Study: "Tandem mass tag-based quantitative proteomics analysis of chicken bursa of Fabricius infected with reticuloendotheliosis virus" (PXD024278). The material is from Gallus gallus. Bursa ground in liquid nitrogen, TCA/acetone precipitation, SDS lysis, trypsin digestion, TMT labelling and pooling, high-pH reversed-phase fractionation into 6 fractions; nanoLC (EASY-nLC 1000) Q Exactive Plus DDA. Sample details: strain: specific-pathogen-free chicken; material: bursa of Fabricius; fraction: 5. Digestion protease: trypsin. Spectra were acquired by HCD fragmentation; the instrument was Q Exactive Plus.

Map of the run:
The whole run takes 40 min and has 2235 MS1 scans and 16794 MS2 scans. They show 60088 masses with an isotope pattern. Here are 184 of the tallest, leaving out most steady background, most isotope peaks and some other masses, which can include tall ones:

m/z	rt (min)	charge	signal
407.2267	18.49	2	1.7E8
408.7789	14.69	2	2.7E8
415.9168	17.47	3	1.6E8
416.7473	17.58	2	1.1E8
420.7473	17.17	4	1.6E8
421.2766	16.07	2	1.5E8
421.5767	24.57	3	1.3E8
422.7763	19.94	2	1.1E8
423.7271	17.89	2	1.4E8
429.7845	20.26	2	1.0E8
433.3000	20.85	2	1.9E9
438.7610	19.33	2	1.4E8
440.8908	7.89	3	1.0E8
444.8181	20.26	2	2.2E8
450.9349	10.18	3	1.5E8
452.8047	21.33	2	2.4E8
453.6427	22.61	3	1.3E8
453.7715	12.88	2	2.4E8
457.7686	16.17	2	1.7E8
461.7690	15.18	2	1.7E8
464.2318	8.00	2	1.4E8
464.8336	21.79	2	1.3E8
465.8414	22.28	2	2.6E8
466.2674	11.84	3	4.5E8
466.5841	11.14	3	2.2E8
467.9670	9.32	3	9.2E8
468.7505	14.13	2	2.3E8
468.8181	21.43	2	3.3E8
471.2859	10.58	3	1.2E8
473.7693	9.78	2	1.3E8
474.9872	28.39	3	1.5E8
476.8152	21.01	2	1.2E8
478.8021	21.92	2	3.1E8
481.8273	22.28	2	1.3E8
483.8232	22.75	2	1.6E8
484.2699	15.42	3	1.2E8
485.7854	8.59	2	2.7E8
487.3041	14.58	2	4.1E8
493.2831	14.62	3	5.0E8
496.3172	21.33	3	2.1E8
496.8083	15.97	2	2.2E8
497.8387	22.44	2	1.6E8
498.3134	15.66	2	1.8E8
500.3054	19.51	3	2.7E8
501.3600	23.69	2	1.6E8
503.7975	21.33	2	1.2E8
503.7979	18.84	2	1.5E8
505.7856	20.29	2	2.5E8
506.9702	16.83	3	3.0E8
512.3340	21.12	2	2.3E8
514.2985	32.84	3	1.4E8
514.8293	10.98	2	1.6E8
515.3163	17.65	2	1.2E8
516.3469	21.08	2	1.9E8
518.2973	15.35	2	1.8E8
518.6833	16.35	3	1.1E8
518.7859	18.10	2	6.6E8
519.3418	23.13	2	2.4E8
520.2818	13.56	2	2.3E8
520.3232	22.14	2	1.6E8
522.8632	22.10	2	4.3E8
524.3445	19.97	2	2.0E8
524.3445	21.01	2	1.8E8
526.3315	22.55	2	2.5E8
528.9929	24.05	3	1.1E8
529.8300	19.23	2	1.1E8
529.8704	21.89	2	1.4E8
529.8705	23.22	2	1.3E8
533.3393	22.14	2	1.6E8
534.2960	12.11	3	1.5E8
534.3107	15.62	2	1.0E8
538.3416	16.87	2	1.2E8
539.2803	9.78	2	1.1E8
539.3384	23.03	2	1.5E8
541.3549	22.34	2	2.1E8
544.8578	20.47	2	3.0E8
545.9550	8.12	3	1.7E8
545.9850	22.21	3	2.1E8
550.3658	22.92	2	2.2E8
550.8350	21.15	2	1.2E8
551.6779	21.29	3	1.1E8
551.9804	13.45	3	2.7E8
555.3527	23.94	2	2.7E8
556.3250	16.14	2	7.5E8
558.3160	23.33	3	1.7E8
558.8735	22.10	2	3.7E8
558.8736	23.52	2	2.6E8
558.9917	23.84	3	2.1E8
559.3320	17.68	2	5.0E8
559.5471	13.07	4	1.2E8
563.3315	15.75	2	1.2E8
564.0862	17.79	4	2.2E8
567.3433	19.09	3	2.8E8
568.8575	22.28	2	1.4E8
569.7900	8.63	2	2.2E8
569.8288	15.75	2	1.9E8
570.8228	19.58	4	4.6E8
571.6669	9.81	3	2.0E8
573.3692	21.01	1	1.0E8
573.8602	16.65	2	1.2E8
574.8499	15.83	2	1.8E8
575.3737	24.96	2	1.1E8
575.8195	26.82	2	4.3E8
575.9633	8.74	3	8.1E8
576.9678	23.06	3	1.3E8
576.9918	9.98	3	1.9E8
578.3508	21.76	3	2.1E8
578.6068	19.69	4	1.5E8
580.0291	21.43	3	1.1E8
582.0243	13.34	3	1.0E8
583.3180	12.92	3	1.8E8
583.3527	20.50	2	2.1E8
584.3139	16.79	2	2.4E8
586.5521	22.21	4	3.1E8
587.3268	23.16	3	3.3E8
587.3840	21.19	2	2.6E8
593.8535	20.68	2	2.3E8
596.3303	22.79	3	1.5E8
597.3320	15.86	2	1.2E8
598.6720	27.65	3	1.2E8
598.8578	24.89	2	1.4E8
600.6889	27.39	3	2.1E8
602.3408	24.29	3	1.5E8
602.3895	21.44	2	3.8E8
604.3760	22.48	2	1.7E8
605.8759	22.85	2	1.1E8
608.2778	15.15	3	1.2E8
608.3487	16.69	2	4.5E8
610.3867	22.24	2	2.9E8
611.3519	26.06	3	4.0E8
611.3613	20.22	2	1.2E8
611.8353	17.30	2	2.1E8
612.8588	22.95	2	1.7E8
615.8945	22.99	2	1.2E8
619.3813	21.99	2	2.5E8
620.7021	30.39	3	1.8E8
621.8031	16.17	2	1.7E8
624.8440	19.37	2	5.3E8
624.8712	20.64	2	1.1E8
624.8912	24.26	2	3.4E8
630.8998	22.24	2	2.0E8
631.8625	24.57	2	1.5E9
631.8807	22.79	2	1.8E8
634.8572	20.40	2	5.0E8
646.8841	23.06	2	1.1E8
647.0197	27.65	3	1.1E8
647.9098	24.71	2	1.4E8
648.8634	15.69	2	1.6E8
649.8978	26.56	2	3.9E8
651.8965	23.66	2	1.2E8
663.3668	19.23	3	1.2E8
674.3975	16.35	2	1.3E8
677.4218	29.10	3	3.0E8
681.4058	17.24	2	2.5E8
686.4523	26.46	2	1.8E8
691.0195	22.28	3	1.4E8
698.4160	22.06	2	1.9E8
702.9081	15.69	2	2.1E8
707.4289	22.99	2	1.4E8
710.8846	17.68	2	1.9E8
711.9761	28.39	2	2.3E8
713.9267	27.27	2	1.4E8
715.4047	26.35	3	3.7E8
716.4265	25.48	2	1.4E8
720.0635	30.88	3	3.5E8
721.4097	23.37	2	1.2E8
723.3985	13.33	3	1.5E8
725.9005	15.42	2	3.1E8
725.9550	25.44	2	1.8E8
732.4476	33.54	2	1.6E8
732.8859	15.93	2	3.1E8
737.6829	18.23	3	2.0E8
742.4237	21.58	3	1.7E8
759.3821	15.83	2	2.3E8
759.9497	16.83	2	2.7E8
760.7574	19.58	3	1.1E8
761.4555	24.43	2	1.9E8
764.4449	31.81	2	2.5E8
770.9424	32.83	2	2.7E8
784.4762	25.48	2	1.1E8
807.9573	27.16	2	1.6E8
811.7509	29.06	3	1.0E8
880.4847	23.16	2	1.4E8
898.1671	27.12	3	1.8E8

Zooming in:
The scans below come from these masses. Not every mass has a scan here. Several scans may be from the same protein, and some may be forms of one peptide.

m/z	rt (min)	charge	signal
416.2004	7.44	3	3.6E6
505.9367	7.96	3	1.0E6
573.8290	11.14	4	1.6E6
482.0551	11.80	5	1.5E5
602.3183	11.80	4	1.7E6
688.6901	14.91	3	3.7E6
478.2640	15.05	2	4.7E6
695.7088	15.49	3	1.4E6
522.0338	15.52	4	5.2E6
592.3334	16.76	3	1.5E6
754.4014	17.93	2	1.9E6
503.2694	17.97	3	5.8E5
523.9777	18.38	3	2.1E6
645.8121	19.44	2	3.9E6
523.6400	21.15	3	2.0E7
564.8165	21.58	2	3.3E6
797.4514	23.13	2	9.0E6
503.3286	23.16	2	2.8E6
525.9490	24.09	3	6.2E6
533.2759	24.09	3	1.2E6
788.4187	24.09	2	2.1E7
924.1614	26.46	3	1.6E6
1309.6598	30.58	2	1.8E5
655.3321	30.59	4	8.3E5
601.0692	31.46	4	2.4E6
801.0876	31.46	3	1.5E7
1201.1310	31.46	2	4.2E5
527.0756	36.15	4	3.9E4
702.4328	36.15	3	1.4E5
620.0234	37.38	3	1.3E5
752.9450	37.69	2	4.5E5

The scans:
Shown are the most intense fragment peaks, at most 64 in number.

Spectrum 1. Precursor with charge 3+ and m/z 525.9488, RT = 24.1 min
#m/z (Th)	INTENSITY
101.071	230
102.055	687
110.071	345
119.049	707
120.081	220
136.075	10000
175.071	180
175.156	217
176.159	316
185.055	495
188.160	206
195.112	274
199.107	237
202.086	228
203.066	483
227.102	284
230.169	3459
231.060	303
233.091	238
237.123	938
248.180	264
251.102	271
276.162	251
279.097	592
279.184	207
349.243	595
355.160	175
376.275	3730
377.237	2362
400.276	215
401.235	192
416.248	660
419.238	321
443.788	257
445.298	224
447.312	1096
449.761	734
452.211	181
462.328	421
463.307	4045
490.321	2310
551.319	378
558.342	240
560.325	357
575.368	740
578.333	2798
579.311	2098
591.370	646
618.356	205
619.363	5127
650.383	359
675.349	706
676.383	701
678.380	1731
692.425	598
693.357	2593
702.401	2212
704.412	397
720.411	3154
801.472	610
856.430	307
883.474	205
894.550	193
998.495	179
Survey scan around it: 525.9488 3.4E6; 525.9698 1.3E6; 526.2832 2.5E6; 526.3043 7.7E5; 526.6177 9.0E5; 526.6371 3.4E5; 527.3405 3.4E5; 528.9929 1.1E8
Fragment ions: 376.275 y1, 463.307 y2, 578.333 y3, 693.357 y4, 856.430 y5, 377.237 b1, 490.321 b2, 619.363 b3, 720.411 b4, 883.474 b5, 998.495 b6, 445.298 y2-H2O, 560.325 y3-H2O, 675.349 y4-H2O, 702.401 b4-H2O, 349.243 a1, 462.328 a2, 591.370 a3, 175.071 internal DS-CO, 185.055 internal DS-H2O, 203.066 internal DS, 231.060 internal DD, 251.102 internal YD-CO, 279.097 internal YD, 102.055 imm(E), 120.081 imm(F), 136.075 imm(Y), 230.169 whole tag
Possible sequences:
  [TMT6plex]-FLETYDDSK[TMT6plex] [99%]

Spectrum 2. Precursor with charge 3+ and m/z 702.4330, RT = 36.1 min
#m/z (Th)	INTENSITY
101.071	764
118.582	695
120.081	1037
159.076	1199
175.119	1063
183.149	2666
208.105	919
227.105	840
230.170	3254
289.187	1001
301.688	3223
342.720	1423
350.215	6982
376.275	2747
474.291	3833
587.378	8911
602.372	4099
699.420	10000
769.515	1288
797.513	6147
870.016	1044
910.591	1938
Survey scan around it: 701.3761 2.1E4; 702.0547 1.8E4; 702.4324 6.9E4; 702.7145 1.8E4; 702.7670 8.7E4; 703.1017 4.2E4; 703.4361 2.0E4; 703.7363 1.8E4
Fragment ions: 376.275 y1, 602.372 y3, 301.688 y3++, 699.420 y4, 350.215 y4++, 474.291 b2, 587.378 b3, 797.513 b5, 910.591 b6, 769.515 a5, 159.076 internal TG, 101.071 imm(Q), 230.170 whole tag
Possible sequences:
  [TMT6plex]-MLIPILTGQPLPPEK[TMT6plex] [99%]

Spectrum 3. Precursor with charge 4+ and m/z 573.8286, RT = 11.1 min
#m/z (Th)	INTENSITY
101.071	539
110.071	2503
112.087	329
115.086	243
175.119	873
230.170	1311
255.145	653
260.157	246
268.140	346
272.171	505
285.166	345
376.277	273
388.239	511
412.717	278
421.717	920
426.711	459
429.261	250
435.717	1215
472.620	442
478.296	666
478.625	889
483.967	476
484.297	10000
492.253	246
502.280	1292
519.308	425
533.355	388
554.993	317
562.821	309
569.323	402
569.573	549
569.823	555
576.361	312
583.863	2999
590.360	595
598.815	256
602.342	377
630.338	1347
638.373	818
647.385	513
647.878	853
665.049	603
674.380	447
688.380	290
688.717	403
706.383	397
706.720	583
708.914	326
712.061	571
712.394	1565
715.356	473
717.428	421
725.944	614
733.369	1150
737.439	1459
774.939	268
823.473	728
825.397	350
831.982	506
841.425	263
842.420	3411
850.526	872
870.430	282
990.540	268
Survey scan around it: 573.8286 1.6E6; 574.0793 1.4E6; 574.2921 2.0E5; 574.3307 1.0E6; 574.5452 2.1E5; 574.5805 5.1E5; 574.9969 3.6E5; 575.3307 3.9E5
Fragment ions: 175.119 y1, 272.171 y2, 429.261 y5++, 583.863 y8++, 725.944 y10++, 484.297 y10+++, 831.982 y12++, 554.993 y12+++, 388.239 b2, 502.280 b3, 630.338 b4, 842.420 b6, 674.380 b14+++, 255.145 y2-NH3, 717.428 y10-NH3++, 774.939 y11-NH3++, 823.473 y12-NH3++, 825.397 b6-NH3, 602.342 a4, 569.323 precursor-H2O++++, 569.573 precursor-NH3++++, 285.166 internal QR, 101.071 imm(Q), 112.087 imm(R-NH3), 230.170 whole tag, 569.823 precursor-NH3++++ 13C
Possible sequences:
  [TMT6plex]-GTNQPDQRPVLNNK[TMT6plex]PR [99%]

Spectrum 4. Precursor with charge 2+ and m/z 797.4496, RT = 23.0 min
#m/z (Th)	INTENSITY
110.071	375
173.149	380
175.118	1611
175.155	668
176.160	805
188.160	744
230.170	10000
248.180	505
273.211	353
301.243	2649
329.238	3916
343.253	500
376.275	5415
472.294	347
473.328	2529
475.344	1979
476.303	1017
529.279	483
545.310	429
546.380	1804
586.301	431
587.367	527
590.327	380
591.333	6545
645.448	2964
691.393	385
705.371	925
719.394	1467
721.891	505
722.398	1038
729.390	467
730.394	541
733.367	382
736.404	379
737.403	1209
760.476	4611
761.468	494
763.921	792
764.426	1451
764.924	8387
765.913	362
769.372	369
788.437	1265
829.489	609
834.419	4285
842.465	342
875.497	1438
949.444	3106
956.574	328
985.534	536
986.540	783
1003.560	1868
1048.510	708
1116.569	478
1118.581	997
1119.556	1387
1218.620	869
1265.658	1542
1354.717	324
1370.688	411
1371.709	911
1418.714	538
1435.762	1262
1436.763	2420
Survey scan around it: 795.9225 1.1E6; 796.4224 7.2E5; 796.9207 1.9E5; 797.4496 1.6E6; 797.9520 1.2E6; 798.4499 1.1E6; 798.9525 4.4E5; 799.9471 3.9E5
Fragment ions: 376.275 y1, 475.344 y2, 546.380 y3, 645.448 y4, 760.476 y5, 875.497 y6, 1003.560 y7, 1118.581 y8, 1265.658 y9, 329.238 b1, 476.303 b2, 591.333 b3, 719.394 b4, 834.419 b5, 949.444 b6, 1048.510 b7, 1119.556 b8, 1218.620 b9, 986.540 y7-NH3, 301.243 a1, 691.393 a4, 788.437 precursor-H2O++, 230.170 whole tag
Possible sequences:
  [TMT6plex]-VFDQN[Deamidated]DVAVK[TMT6plex] [99%]

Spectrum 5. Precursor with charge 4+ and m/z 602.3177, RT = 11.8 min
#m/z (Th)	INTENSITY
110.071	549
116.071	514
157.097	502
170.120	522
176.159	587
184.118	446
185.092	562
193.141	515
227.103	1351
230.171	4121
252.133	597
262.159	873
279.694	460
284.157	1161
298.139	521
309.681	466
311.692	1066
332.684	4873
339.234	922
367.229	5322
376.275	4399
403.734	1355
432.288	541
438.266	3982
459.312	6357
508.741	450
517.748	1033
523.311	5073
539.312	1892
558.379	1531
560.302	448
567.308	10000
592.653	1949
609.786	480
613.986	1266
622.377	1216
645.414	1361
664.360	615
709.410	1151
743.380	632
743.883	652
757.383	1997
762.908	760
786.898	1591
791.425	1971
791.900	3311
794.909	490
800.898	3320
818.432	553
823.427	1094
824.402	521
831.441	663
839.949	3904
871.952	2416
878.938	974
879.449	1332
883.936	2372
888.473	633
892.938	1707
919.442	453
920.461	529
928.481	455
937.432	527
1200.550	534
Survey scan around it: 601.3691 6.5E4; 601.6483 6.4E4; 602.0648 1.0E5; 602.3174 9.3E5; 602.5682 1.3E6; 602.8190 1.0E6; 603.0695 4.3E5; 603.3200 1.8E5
Fragment ions: 376.275 y1, 523.311 y2, 262.159 y2++, 622.377 y3, 311.692 y3++, 709.410 y4, 403.734 y5++, 794.909 y12++, 823.427 y13++, 871.952 y14++, 613.986 y15+++, 367.229 b1, 184.118 b1++, 438.266 b2, 567.308 b3, 284.157 b3++, 664.360 b4, 332.684 b4++, 818.432 b6, 757.383 b12++, 800.898 b13++, 892.938 b15++, 459.312 y2-CH4SO, 558.379 y3-CH4SO, 279.694 y3-CH4SO++, 645.414 y4-CH4SO, 762.908 y12-CH4SO++, 791.425 y13-CH4SO++, 839.949 y14-CH4SO++, 791.900 b13-H2O++, 883.936 b15-H2O++, 339.234 a1, 539.312 a3, 157.097 internal PS-CO, 185.092 internal PS, 227.103 internal EP, 252.133 internal PPG, 298.139 internal AEP, 110.071 imm(H), 230.171 whole tag
Possible sequences:
  [TMT6plex]-HAEPPGPERPSESPSVM[Oxidation]K[TMT6plex] [99%]

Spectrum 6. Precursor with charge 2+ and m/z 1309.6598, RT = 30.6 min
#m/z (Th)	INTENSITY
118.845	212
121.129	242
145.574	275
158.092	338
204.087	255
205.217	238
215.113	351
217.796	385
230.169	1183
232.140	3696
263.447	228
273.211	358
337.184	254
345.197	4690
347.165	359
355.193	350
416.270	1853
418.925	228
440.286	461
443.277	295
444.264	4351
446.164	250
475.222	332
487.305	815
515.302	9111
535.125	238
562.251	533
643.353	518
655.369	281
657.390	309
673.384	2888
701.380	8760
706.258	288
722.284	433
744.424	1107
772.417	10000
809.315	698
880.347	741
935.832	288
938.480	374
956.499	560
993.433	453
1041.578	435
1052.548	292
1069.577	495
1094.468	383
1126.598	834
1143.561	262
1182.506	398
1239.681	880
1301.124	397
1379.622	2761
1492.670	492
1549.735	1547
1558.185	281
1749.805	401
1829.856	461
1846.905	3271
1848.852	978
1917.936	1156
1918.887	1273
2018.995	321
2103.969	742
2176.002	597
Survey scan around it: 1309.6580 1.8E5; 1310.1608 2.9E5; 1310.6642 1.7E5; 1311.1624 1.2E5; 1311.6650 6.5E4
Fragment ions: 232.140 y2, 347.165 y3, 475.222 y4, 562.251 y5, 722.284 y6, 809.315 y7, 880.347 y8, 993.433 y9, 1094.468 y10, 1379.622 y13, 1492.670 y14, 1549.735 y15, 1749.805 y17, 1846.905 y18, 1917.936 y19, 2103.969 y20, 345.197 b1, 444.264 b2, 515.302 b3, 701.380 b4, 772.417 b5, 956.499 b7, 1069.577 b8, 1126.598 b9, 1239.681 b10, 158.092 y1-NH3, 215.113 y2-NH3, 1829.856 y18-NH3, 938.480 b7-H2O, 416.270 a2, 487.305 a3, 673.384 a4, 744.424 a5, 1301.124 precursor-NH3++, 355.193 internal PSIG, 230.169 whole tag
Possible sequences:
  [TMT6plex]-DVAWAPSIGLPTSTIASC[Carbamidomethyl]SQDGR [99%]

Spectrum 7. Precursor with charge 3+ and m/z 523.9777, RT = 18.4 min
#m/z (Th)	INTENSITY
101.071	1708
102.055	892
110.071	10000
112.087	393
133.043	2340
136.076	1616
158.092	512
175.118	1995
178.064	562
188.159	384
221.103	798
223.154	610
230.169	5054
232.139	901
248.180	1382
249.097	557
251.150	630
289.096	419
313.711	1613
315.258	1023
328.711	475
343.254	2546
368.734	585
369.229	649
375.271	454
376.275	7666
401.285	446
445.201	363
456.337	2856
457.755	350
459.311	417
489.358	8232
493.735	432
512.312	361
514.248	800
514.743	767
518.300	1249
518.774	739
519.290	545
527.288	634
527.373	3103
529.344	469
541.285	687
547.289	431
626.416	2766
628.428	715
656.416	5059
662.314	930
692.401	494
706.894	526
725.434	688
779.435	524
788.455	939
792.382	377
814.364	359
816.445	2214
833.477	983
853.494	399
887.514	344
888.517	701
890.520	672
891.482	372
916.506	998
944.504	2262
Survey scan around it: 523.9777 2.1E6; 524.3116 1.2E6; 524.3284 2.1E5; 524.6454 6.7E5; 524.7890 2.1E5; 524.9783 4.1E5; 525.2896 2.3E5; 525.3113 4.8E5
Fragment ions: 376.275 y1, 489.358 y2, 626.416 y3, 313.711 y3++, 457.755 y5++, 343.254 b1, 456.337 b2, 527.373 b3, 656.416 b4, 816.445 b5, 944.504 b6, 541.285 b7++, 369.229 y4-NH3++, 315.258 a1, 788.455 a5, 916.506 a6, 518.300 precursor-NH3+++, 223.154 internal HL-CO, 251.150 internal HL, 289.096 internal C[Carbamidomethyl]Q, 101.071 imm(Q), 102.055 imm(E), 110.071 imm(H), 133.043 imm(C(cam)), 230.169 whole tag
Possible sequences:
  [TMT6plex]-LIAEC[Carbamidomethyl]QHLK[TMT6plex] [99%]

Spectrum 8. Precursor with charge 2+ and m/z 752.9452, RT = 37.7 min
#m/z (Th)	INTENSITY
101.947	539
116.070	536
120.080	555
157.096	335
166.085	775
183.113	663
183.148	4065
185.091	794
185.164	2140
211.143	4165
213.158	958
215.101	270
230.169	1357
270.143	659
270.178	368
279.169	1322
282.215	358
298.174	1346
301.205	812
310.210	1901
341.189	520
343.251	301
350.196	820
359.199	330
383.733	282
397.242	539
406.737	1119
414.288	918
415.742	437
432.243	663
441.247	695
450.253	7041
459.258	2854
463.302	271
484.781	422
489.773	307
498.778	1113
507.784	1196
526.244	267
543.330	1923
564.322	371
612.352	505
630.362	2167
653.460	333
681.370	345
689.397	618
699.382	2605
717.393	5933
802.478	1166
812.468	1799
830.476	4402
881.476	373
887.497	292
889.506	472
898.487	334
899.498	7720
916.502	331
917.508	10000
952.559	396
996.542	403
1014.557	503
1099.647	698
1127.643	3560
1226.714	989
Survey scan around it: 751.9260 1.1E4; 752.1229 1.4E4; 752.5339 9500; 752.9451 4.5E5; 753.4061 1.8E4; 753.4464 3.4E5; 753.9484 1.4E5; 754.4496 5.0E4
Fragment ions: 166.085 y1, 279.169 y2, 301.205 b1, 414.288 b2, 543.330 b3, 630.362 b4, 717.393 b5, 830.476 b6, 917.508 b7, 1014.557 b8, 1127.643 b9, 1226.714 b10, 612.352 b4-H2O, 699.382 b5-H2O, 812.468 b6-H2O, 899.498 b7-H2O, 996.542 b8-H2O, 689.397 a5, 802.478 a6, 1099.647 a9, 157.096 internal SP-CO, 183.148 internal PI-CO, 185.091 internal SP, 185.164 internal IV-CO, 211.143 internal PI, 213.158 internal IV, 298.174 internal ISP, 310.210 internal PIV, 397.242 internal SPIV, 120.080 imm(F), 230.169 whole tag
Possible sequences:
  [TMT6plex]-ALESSISPIVIF [99%]

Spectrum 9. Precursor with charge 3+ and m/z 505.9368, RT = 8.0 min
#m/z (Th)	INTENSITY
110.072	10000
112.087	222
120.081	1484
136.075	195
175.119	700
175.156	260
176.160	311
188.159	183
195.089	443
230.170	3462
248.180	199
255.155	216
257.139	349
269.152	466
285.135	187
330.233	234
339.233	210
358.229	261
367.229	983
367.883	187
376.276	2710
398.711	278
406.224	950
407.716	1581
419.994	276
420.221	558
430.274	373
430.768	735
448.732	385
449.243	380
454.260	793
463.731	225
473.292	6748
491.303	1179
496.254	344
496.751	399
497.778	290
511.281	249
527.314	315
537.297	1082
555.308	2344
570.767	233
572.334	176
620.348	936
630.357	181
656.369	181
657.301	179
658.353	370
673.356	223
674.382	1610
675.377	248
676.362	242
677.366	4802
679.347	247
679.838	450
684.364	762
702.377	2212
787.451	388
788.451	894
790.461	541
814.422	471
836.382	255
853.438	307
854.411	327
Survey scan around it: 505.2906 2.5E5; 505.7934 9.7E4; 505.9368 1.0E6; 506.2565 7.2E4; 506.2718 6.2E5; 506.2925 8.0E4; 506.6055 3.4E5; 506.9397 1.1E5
Fragment ions: 376.276 y1, 491.303 y2, 620.348 y3, 677.366 y4, 814.422 y5, 407.716 y5++, 367.229 b1, 454.260 b2, 555.308 b3, 702.377 b4, 420.221 b5++, 448.732 b6++, 570.767 b8++, 473.292 y2-H2O, 398.711 y5-H2O++, 537.297 b3-H2O, 269.152 b3-H2O++, 684.364 b4-H2O, 339.233 a1, 527.314 a3, 674.382 a4, 195.089 internal HG, 257.139 internal FH-CO, 285.135 internal FH, 110.072 imm(H), 120.081 imm(F), 230.170 whole tag
Possible sequences:
  [TMT6plex]-HSTFHGEDK[TMT6plex] [99%]

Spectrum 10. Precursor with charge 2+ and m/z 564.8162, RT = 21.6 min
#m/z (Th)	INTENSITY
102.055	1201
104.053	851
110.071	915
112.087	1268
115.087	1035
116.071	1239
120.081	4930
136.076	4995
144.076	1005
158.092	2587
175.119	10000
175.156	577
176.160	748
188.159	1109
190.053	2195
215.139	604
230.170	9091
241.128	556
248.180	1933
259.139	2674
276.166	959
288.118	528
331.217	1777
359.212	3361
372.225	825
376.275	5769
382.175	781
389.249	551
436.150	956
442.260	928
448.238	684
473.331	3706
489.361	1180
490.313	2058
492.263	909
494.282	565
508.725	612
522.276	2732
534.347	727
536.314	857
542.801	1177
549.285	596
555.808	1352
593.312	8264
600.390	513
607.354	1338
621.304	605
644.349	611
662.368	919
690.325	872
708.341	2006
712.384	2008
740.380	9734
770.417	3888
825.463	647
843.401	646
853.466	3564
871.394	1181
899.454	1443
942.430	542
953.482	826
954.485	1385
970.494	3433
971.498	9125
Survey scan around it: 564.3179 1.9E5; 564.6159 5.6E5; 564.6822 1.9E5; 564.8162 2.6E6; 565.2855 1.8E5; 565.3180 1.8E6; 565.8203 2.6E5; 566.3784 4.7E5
Fragment ions: 175.119 y1, 276.166 y2, 389.249 y3, 536.314 y4, 607.354 y5, 770.417 y6, 359.212 b1, 522.276 b2, 593.312 b3, 740.380 b4, 853.466 b5, 158.092 y1-NH3, 259.139 y2-NH3, 372.225 y3-NH3, 331.217 a1, 494.282 a2, 712.384 a4, 825.463 a5, 555.808 precursor-H2O++, 215.139 internal LT, 382.175 internal YAF, 102.055 imm(E), 112.087 imm(R-NH3), 120.081 imm(F), 136.076 imm(Y), 230.170 whole tag
Possible sequences:
  [TMT6plex]-EYAFLTR [99%]

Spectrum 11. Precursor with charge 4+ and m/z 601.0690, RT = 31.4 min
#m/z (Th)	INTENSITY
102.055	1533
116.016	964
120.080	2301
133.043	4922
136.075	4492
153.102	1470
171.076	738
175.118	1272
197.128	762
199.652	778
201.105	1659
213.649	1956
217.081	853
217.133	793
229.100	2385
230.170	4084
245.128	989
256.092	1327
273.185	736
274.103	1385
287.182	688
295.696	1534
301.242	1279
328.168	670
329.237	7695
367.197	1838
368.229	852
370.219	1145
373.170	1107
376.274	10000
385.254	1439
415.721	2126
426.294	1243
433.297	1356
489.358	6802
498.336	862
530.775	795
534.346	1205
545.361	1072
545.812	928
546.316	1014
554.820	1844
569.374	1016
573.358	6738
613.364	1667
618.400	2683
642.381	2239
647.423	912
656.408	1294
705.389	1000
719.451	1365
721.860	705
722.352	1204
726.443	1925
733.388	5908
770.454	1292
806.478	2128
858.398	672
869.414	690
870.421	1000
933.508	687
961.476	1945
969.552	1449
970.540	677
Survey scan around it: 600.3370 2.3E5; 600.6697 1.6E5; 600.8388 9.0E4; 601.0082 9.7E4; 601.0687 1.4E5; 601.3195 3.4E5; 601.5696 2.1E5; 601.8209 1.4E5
Fragment ions: 376.274 y1, 489.358 y2, 618.400 y3, 719.451 y4, 806.478 y5, 969.552 y6, 329.237 b1, 426.294 b2, 573.358 b3, 733.388 b4, 961.476 b6, 301.242 a1, 545.361 a3, 705.389 a4, 201.105 internal PM-CO, 217.081 internal SE, 217.133 internal PF-CO, 229.100 internal PM, 245.128 internal PF, 256.092 internal GSE-H2O, 274.103 internal GSE, 328.168 internal PMV, 373.170 internal VGSE, 102.055 imm(E), 120.080 imm(F), 133.043 imm(C(cam)), 136.075 imm(Y), 230.170 whole tag
Possible sequences:
  [TMT6plex]-VPFC[Carbamidomethyl]PMVGSEVYSTEIK[TMT6plex] [99%]

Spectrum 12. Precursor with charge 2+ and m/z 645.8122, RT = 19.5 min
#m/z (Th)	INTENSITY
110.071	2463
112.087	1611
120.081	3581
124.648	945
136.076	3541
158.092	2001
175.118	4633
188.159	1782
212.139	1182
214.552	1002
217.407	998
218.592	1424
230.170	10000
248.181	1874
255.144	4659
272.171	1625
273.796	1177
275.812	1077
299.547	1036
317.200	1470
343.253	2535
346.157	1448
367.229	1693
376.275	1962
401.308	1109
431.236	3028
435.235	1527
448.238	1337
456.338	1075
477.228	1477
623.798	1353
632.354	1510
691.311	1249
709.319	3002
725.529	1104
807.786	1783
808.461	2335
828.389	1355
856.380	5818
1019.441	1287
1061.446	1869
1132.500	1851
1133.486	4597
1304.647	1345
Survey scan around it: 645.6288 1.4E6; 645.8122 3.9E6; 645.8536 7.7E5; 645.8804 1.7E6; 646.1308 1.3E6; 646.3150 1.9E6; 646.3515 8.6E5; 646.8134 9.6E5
Fragment ions: -
Possible sequences: unassigned

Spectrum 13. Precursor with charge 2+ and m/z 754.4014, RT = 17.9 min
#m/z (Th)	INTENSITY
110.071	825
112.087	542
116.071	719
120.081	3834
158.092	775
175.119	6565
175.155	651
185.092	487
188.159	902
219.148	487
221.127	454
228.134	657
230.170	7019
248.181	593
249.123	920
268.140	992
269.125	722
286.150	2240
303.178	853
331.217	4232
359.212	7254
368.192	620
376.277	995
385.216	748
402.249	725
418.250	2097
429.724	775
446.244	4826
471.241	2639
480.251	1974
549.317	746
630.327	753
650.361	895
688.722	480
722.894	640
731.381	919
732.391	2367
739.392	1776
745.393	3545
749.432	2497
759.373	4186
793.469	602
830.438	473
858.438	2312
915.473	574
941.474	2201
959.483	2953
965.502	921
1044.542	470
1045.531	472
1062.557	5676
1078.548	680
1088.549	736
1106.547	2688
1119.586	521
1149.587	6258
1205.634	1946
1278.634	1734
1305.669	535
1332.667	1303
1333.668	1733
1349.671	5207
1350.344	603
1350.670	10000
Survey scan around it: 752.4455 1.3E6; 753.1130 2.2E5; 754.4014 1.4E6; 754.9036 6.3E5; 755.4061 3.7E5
Fragment ions: 175.119 y1, 303.178 y2, 402.249 y3, 549.317 y4, 650.361 y5, 749.432 y6, 965.502 y8, 1062.557 y9, 1149.587 y10, 359.212 b1, 446.244 b2, 630.327 b4, 759.373 b5, 858.438 b6, 959.483 b7, 1106.547 b8, 1205.634 b9, 1333.668 b10, 158.092 y1-NH3, 286.150 y2-NH3, 385.216 y3-NH3, 732.391 y6-NH3, 1044.542 y9-H2O, 1045.531 y9-NH3, 941.474 b7-H2O, 1088.549 b8-H2O, 331.217 a1, 418.250 a2, 731.381 a5, 745.393 precursor-H2O++, 185.092 internal SP, 221.127 internal TF-CO, 228.134 internal VQ, 249.123 internal TF, 112.087 imm(R-NH3), 120.081 imm(F), 230.170 whole tag
Possible sequences:
  [TMT6plex]-ESPSEVTFVQR [99%]

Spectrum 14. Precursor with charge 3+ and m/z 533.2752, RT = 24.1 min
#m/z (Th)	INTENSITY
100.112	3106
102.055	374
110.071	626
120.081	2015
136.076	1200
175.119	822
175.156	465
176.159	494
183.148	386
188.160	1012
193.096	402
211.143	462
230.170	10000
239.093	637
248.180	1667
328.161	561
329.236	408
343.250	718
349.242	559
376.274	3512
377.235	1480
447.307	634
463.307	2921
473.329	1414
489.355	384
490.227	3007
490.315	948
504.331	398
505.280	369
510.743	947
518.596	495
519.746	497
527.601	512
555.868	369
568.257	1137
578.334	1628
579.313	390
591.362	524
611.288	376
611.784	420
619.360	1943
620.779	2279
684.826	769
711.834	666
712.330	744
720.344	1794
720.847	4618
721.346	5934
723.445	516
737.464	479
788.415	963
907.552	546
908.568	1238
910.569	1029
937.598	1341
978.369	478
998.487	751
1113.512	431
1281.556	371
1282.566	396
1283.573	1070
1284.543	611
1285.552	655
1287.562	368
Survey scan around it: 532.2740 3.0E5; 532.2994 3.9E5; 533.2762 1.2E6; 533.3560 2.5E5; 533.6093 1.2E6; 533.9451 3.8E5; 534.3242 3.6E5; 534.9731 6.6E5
Compared with scan 1, the neutral mass is about 21.98 Da heavier. Recurring here: scan 1's b1, b2, b3, y1, y2 and y3.
Fragment ions: 376.274 y1, 463.307 y2, 578.334 y3, 490.227 y6++, 611.288 y8++, 377.235 b1, 490.315 b2, 619.360 b3, 349.242 a1, 591.362 a3, 527.601 precursor-NH3+++, 102.055 imm(E), 120.081 imm(F), 136.076 imm(Y), 230.170 whole tag
Possible sequences:
  [TMT6plex]-FLETYDDSK[TMT6plex], carrying a sodium ion in place of a proton (+21.982 Da) at an undetermined site [90%]

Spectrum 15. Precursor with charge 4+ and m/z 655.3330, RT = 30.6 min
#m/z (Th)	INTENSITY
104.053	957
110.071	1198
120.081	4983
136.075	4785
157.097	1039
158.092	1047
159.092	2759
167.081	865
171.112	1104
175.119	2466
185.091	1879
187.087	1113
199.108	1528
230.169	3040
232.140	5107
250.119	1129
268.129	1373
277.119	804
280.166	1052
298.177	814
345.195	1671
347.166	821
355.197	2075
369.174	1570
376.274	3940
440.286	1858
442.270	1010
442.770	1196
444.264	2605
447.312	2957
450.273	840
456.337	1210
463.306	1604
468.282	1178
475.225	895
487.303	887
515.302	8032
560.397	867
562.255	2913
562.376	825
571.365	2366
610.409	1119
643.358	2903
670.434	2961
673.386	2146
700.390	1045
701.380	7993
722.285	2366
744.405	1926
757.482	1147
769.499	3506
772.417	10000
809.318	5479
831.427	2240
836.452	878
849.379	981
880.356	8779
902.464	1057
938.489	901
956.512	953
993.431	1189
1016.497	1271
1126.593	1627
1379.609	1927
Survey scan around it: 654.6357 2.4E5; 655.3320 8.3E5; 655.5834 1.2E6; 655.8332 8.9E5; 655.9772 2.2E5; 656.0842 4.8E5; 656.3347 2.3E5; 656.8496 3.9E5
Same neutral mass as scan 6, at another charge and at about the same time. Shared peaks include that scan's y3, y4, y5, y6, y7, y8, y9 and y13.
Fragment ions: 175.119 y1, 232.140 y2, 347.166 y3, 475.225 y4, 562.255 y5, 722.285 y6, 809.318 y7, 880.356 y8, 993.431 y9, 1379.609 y13, 345.195 b1, 444.264 b2, 515.302 b3, 701.380 b4, 772.417 b5, 158.092 y1-NH3, 938.489 b7-H2O, 487.303 a3, 673.386 a4, 157.097 internal PS-CO, 167.081 internal PS-H2O, 171.112 internal VA, 185.091 internal PS, 199.108 internal PT, 280.166 internal PSI-H2O, 298.177 internal PSI, 355.197 internal PSIG, 468.282 internal PSIGL, 159.092 imm(W), 230.169 whole tag
Possible sequences:
  [TMT6plex]-DVAWAPSIGLPTSTIASC[Carbamidomethyl]SQDGR [99%]

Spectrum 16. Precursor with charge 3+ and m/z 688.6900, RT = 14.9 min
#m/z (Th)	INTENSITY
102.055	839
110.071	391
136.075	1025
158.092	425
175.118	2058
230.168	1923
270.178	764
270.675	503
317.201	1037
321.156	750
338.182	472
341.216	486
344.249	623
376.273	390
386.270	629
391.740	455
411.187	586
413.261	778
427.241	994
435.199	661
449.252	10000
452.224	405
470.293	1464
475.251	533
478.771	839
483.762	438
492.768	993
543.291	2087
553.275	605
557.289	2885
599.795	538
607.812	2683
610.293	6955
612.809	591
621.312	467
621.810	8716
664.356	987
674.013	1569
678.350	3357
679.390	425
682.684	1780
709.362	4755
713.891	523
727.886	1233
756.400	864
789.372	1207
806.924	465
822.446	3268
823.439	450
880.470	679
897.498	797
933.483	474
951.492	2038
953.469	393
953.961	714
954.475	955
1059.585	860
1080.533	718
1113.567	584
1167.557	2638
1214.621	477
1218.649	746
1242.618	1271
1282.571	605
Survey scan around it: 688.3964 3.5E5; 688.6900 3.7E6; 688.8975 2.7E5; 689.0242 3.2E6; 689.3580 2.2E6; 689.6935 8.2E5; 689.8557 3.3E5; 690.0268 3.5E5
Fragment ions: 175.118 y1, 338.182 y2, 452.224 y3, 553.275 y4, 610.293 y5, 709.362 y6, 822.446 y7, 951.492 y8, 1080.533 y9, 1167.557 y10, 789.372 y14++, 386.270 b1, 341.216 b4++, 391.740 b5++, 897.498 b6, 449.252 b6++, 492.768 b7++, 1113.567 b8, 557.289 b8++, 1242.618 b9, 621.810 b9++, 678.350 b10++, 727.886 b11++, 756.400 b12++, 806.924 b13++, 158.092 y1-NH3, 321.156 y2-NH3, 435.199 y3-NH3, 933.483 y8-H2O, 470.293 b2-NH3, 880.470 b6-NH3, 483.762 b7-H2O++, 612.809 b9-H2O++, 1214.621 a9, 682.684 precursor-H2O+++, 270.178 internal LVG, 411.187 internal PPTD, 102.055 imm(E), 136.075 imm(Y), 230.168 whole tag
Possible sequences:
  [TMT6plex]-RTPPTDSEELVGTNYR [99%]

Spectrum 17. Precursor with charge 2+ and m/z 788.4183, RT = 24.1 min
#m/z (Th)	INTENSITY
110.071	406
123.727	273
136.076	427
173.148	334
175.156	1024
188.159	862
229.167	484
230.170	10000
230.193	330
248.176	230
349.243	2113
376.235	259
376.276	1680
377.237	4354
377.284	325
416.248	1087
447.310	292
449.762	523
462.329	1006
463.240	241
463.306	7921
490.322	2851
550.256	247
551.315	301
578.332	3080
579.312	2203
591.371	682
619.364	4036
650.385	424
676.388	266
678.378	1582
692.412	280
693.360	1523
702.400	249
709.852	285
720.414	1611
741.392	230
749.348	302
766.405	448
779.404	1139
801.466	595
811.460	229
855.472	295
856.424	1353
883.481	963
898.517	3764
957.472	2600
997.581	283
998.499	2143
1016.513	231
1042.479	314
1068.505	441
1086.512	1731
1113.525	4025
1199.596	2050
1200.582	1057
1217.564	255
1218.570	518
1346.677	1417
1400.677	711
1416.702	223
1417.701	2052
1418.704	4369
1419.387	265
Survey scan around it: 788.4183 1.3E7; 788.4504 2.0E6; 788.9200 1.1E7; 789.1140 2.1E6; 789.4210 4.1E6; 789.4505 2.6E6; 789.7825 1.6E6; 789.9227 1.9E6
Same neutral mass as scan 1, at another charge and at about the same time. The peaks in common include that scan's b4, b5, b6, y1, y2, y3, y4 and y5.
Fragment ions: 376.276 y1, 463.306 y2, 578.332 y3, 693.360 y4, 856.424 y5, 957.472 y6, 1086.512 y7, 1199.596 y8, 377.237 b1, 490.322 b2, 619.364 b3, 720.414 b4, 883.481 b5, 998.499 b6, 1113.525 b7, 1068.505 y7-H2O, 702.400 b4-H2O, 349.243 a1, 462.329 a2, 591.371 a3, 692.412 a4, 779.404 precursor-H2O++, 136.076 imm(Y), 230.170 whole tag
Possible sequences:
  [TMT6plex]-FLETYDDSK[TMT6plex] [99%]

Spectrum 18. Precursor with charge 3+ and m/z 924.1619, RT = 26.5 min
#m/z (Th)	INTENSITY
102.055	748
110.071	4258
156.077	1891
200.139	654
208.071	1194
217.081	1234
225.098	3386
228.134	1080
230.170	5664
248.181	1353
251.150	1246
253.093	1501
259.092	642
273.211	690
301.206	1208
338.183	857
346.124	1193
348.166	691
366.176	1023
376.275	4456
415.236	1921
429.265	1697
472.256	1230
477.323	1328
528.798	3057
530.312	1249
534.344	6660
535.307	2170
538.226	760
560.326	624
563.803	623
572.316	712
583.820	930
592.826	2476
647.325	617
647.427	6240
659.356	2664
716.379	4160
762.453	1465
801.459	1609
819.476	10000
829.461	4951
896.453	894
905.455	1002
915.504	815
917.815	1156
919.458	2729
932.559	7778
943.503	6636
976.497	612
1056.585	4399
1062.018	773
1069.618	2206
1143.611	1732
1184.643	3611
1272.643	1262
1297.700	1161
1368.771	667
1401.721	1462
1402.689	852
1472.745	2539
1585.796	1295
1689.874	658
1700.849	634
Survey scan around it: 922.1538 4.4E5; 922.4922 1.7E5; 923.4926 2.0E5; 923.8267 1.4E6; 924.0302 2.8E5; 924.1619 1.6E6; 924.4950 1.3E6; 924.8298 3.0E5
Fragment ions: 376.275 y1, 477.323 y2, 534.344 y3, 647.427 y4, 762.453 y5, 819.476 y6, 932.559 y7, 1069.618 y8, 1184.643 y9, 592.826 y9++, 1368.771 y11, 301.206 b1, 429.265 b2, 530.312 b3, 659.356 b4, 716.379 b5, 829.461 b6, 943.503 b7, 1056.585 b8, 1143.611 b9, 1472.745 b12, 1700.849 b14, 919.458 b15++, 1062.018 b18++, 801.459 y6-H2O, 583.820 y9-H2O++, 273.211 a1, 915.504 a7, 917.815 precursor-H2O+++, 200.139 internal IN-CO, 217.081 internal SE, 225.098 internal N[Deamidated]H-CO, 228.134 internal IN, 251.150 internal HL, 253.093 internal N[Deamidated]H, 259.092 internal EE, 346.124 internal SEE, 366.176 internal LN[Deamidated]H, 102.055 imm(E), 110.071 imm(H), 230.170 whole tag
Possible sequences:
  [TMT6plex]-AQTEGINISEEALN[Deamidated]HLGDIGTK[TMT6plex] via the M+1 peak [90%]

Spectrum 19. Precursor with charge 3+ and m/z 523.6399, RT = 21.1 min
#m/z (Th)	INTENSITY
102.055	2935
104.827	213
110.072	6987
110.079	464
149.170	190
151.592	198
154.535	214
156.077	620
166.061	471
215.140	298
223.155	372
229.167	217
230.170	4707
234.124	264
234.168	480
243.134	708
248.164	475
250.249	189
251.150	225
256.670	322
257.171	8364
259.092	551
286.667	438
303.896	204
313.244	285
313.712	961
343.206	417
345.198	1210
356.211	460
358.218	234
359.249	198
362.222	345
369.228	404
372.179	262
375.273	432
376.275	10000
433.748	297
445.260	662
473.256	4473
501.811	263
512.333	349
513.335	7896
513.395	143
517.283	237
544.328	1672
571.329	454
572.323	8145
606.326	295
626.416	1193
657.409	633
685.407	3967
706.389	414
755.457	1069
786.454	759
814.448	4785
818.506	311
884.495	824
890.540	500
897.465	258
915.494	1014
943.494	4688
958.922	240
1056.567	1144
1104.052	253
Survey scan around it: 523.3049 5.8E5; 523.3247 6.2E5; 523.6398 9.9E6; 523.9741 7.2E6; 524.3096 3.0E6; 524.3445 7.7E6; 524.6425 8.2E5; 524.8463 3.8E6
Fragment ions: 376.275 y1, 513.335 y2, 257.171 y2++, 626.416 y3, 313.712 y3++, 755.457 y4, 884.495 y5, 345.198 b1, 473.256 b2, 572.323 b3, 685.407 b4, 814.448 b5, 943.494 b6, 1056.567 b7, 359.249 y1-NH3, 369.228 y4-H2O++, 433.748 y5-H2O++, 445.260 a2, 544.328 a3, 657.409 a4, 786.454 a5, 915.494 a6, 215.140 internal LE-CO, 223.155 internal LH-CO, 243.134 internal LE, 251.150 internal LH, 259.092 internal EE, 102.055 imm(E), 110.072 imm(H), 230.170 whole tag
Possible sequences:
  [TMT6plex]-DQVLEELHK[TMT6plex] [99%]

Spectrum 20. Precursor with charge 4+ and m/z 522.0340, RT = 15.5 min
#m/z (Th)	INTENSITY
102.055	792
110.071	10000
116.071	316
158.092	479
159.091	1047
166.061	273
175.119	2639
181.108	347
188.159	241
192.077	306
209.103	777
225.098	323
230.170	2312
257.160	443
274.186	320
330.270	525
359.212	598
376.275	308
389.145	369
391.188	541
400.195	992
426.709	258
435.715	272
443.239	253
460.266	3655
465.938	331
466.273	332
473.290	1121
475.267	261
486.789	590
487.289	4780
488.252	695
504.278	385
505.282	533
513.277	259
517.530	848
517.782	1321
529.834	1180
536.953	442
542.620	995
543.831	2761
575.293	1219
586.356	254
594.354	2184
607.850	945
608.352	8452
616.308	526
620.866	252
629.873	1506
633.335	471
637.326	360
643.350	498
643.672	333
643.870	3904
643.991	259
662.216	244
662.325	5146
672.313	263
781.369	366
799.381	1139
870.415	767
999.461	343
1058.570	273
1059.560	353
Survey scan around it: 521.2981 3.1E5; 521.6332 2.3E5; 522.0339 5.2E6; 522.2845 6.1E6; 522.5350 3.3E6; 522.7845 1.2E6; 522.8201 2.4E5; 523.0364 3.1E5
Fragment ions: 175.119 y1, 274.186 y2, 460.266 y3, 575.293 y4, 662.325 y5, 799.381 y6, 400.195 y6++, 870.415 y7, 435.715 y7++, 999.461 y8, 359.212 b1, 488.252 b2, 616.308 b3, 487.289 b4++, 543.831 b5++, 608.352 b6++, 643.870 b7++, 475.267 b8+++, 504.278 b9+++, 542.620 b10+++, 158.092 y1-NH3, 257.160 y2-NH3, 443.239 y3-NH3, 781.369 y6-H2O, 391.188 y6-H2O++, 426.709 y7-H2O++, 517.530 precursor-H2O++++, 181.108 internal AH-CO, 209.103 internal AH, 225.098 internal HS, 389.145 internal SDW, 102.055 imm(E), 110.071 imm(H), 159.091 imm(W), 230.170 whole tag, 517.782 precursor-H2O++++ 13C
Possible sequences:
  [TMT6plex]-EEQK[TMT6plex]LEAHSDWVR [99%]

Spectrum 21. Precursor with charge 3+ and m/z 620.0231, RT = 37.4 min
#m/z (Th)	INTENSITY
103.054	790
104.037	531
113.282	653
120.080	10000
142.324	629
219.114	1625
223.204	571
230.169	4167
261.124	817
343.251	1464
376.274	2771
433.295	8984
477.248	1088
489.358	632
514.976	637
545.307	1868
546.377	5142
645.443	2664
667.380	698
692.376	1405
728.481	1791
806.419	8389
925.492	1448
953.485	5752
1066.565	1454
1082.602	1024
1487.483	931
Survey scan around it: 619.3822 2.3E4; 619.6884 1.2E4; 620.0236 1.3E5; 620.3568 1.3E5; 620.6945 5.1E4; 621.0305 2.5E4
Fragment ions: 376.274 y1, 433.295 y2, 546.377 y3, 645.443 y4, 343.251 b1, 545.307 b3, 692.376 b4, 806.419 b5, 953.485 b6, 1066.565 b7, 728.481 y5-CH4SO, 925.492 a6, 261.124 internal LM[Oxidation], 120.080 imm(F), 230.169 whole tag
Possible sequences:
  [TMT6plex]-LSDFNFLM[Oxidation]VLGK[TMT6plex] [99%]

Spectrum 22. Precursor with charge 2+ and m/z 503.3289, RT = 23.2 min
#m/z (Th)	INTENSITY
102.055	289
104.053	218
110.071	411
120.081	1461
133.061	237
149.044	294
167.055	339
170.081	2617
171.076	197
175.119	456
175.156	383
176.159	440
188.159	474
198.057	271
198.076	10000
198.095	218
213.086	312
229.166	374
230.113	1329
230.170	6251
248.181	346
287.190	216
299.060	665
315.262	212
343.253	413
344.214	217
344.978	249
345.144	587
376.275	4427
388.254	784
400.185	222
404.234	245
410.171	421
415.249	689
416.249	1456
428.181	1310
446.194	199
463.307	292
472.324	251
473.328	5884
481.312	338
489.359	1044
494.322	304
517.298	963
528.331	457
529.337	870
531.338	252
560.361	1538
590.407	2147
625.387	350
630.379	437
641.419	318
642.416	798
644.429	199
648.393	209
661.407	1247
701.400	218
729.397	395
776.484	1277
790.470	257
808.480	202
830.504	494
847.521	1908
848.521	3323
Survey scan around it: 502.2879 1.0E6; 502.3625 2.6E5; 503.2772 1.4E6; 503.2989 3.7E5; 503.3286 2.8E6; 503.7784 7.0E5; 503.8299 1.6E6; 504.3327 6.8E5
Fragment ions: -
Possible sequences: no confident match

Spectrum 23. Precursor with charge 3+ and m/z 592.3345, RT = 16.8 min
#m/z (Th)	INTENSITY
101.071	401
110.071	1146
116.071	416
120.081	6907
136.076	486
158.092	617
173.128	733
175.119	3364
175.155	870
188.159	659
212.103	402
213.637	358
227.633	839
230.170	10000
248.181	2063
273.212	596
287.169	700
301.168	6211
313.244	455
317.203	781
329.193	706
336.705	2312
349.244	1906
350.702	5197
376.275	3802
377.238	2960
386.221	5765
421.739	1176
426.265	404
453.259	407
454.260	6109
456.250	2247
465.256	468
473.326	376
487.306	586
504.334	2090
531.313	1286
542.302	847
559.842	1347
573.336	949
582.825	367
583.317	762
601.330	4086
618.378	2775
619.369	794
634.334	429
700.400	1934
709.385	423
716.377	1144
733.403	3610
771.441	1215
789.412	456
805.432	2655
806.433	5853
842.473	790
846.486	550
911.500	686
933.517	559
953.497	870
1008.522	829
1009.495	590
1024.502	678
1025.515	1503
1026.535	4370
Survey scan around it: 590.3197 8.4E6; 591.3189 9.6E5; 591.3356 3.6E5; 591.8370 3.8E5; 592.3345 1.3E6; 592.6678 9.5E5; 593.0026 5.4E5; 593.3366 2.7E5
Fragment ions: 376.275 y1, 504.334 y2, 618.378 y3, 733.403 y4, 846.486 y5, 933.517 y6, 317.203 b1, 454.260 b2, 227.633 b2++, 601.330 b3, 301.168 b3++, 700.400 b4, 350.702 b4++, 771.441 b5, 386.221 b5++, 842.473 b6, 421.739 b6++, 465.256 b7++, 487.306 y2-NH3, 716.377 y4-NH3, 583.317 b3-H2O, 911.500 b7-H2O, 456.250 b7-H2O++, 426.265 a2, 573.336 a3, 101.071 imm(Q), 110.071 imm(H), 120.081 imm(F), 230.170 whole tag
Possible sequences:
  [TMT6plex]-SHFVAASLN[Deamidated]NQK[TMT6plex] [80%]
  [TMT6plex]-SHFVAASLNN[Deamidated]QK[TMT6plex] [15%]

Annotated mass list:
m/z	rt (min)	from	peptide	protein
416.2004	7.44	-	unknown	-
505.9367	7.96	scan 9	[TMT6plex]-HSTFHGEDK[TMT6plex]	STIM1
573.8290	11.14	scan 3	[TMT6plex]-GTNQPDQRPVLNNK[TMT6plex]PR	TCF25
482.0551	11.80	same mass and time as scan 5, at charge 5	[TMT6plex]-HAEPPGPERPSESPSVM[Oxidation]K[TMT6plex]	STIM1
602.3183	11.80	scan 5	[TMT6plex]-HAEPPGPERPSESPSVM[Oxidation]K[TMT6plex]	STIM1
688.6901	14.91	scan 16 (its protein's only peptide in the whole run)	[TMT6plex]-RTPPTDSEELVGTNYR	ADF-H domain-containing protein (A0A8V0XU93) (rests on one peptide)
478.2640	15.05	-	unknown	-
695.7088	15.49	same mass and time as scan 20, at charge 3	[TMT6plex]-EEQK[TMT6plex]LEAHSDWVR	SEC13
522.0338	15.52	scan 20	[TMT6plex]-EEQK[TMT6plex]LEAHSDWVR	SEC13
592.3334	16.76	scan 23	[TMT6plex]-SHFVAASLN[Deamidated]NQK[TMT6plex] (site uncertain)	DDX42
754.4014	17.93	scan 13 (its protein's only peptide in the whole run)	[TMT6plex]-ESPSEVTFVQR	PIK3C2B (rests on one peptide)
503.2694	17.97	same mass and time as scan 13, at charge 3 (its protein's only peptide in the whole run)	[TMT6plex]-ESPSEVTFVQR	PIK3C2B (rests on one peptide)
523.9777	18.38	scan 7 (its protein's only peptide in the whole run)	[TMT6plex]-LIAEC[Carbamidomethyl]QHLK[TMT6plex]	SIK3 (rests on one peptide)
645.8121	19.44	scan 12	unknown	-
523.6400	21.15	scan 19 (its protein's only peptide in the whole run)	[TMT6plex]-DQVLEELHK[TMT6plex]	TPM1 (rests on one peptide)
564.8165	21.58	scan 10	[TMT6plex]-EYAFLTR	TCF25
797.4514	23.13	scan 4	[TMT6plex]-VFDQN[Deamidated]DVAVK[TMT6plex]	ATP1B3
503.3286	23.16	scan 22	unknown	-
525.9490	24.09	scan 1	[TMT6plex]-FLETYDDSK[TMT6plex]	ATP1B3
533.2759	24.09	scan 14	[TMT6plex]-FLETYDDSK[TMT6plex] and a sodium ion in place of a proton (+21.982 Da), position not fixed by the fragments	ATP1B3
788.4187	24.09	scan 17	[TMT6plex]-FLETYDDSK[TMT6plex]	ATP1B3
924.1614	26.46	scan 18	[TMT6plex]-AQTEGINISEEALN[Deamidated]HLGDIGTK[TMT6plex] via the M+1 peak	RUVBL1
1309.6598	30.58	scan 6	[TMT6plex]-DVAWAPSIGLPTSTIASC[Carbamidomethyl]SQDGR	SEC13
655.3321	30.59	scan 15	[TMT6plex]-DVAWAPSIGLPTSTIASC[Carbamidomethyl]SQDGR	SEC13
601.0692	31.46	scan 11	[TMT6plex]-VPFC[Carbamidomethyl]PMVGSEVYSTEIK[TMT6plex]	RUVBL1
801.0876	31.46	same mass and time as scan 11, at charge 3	[TMT6plex]-VPFC[Carbamidomethyl]PMVGSEVYSTEIK[TMT6plex]	RUVBL1
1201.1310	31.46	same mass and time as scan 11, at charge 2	[TMT6plex]-VPFC[Carbamidomethyl]PMVGSEVYSTEIK[TMT6plex]	RUVBL1
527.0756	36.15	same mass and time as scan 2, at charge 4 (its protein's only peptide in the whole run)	[TMT6plex]-MLIPILTGQPLPPEK[TMT6plex]	GSTT1L (rests on one peptide)
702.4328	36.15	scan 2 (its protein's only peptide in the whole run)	[TMT6plex]-MLIPILTGQPLPPEK[TMT6plex]	GSTT1L (rests on one peptide)
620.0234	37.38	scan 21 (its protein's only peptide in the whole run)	[TMT6plex]-LSDFNFLM[Oxidation]VLGK[TMT6plex]	PRKCB (rests on one peptide)
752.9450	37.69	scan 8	[TMT6plex]-ALESSISPIVIF	RUVBL1

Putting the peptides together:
- Scans 1, 4, 14 and 17: 2 peptides of Sodium/potassium-transporting ATPase subunit beta-3 (ATP1B3, P33879). These scans cover residues 113-121 and 133-142 of its 280 residues.
- Scans 3 and 10: 2 peptides of Transcription factor 25 (TCF25, A0A8V0Y0J9). These scans cover residues 104-119 and 390-396 of its 661 residues.
- Scans 5 and 9: 2 peptides of Stromal interaction molecule 1 (STIM1, A0A8V0XCW6). These scans cover residues 96-104 and 663-680 of its 781 residues.
- Scans 6, 15 and 20: 2 peptides of Protein SEC13 homolog (SEC13, A0A8V0ZWR5). These scans cover residues 219-254 of its 336 residues.
- Scans 8, 11 and 18: 3 peptides of RuvB-like helicase (RUVBL1, A0A8V1AE58). These scans cover residues 91-107, 318-329 and 379-400 of its 478 residues.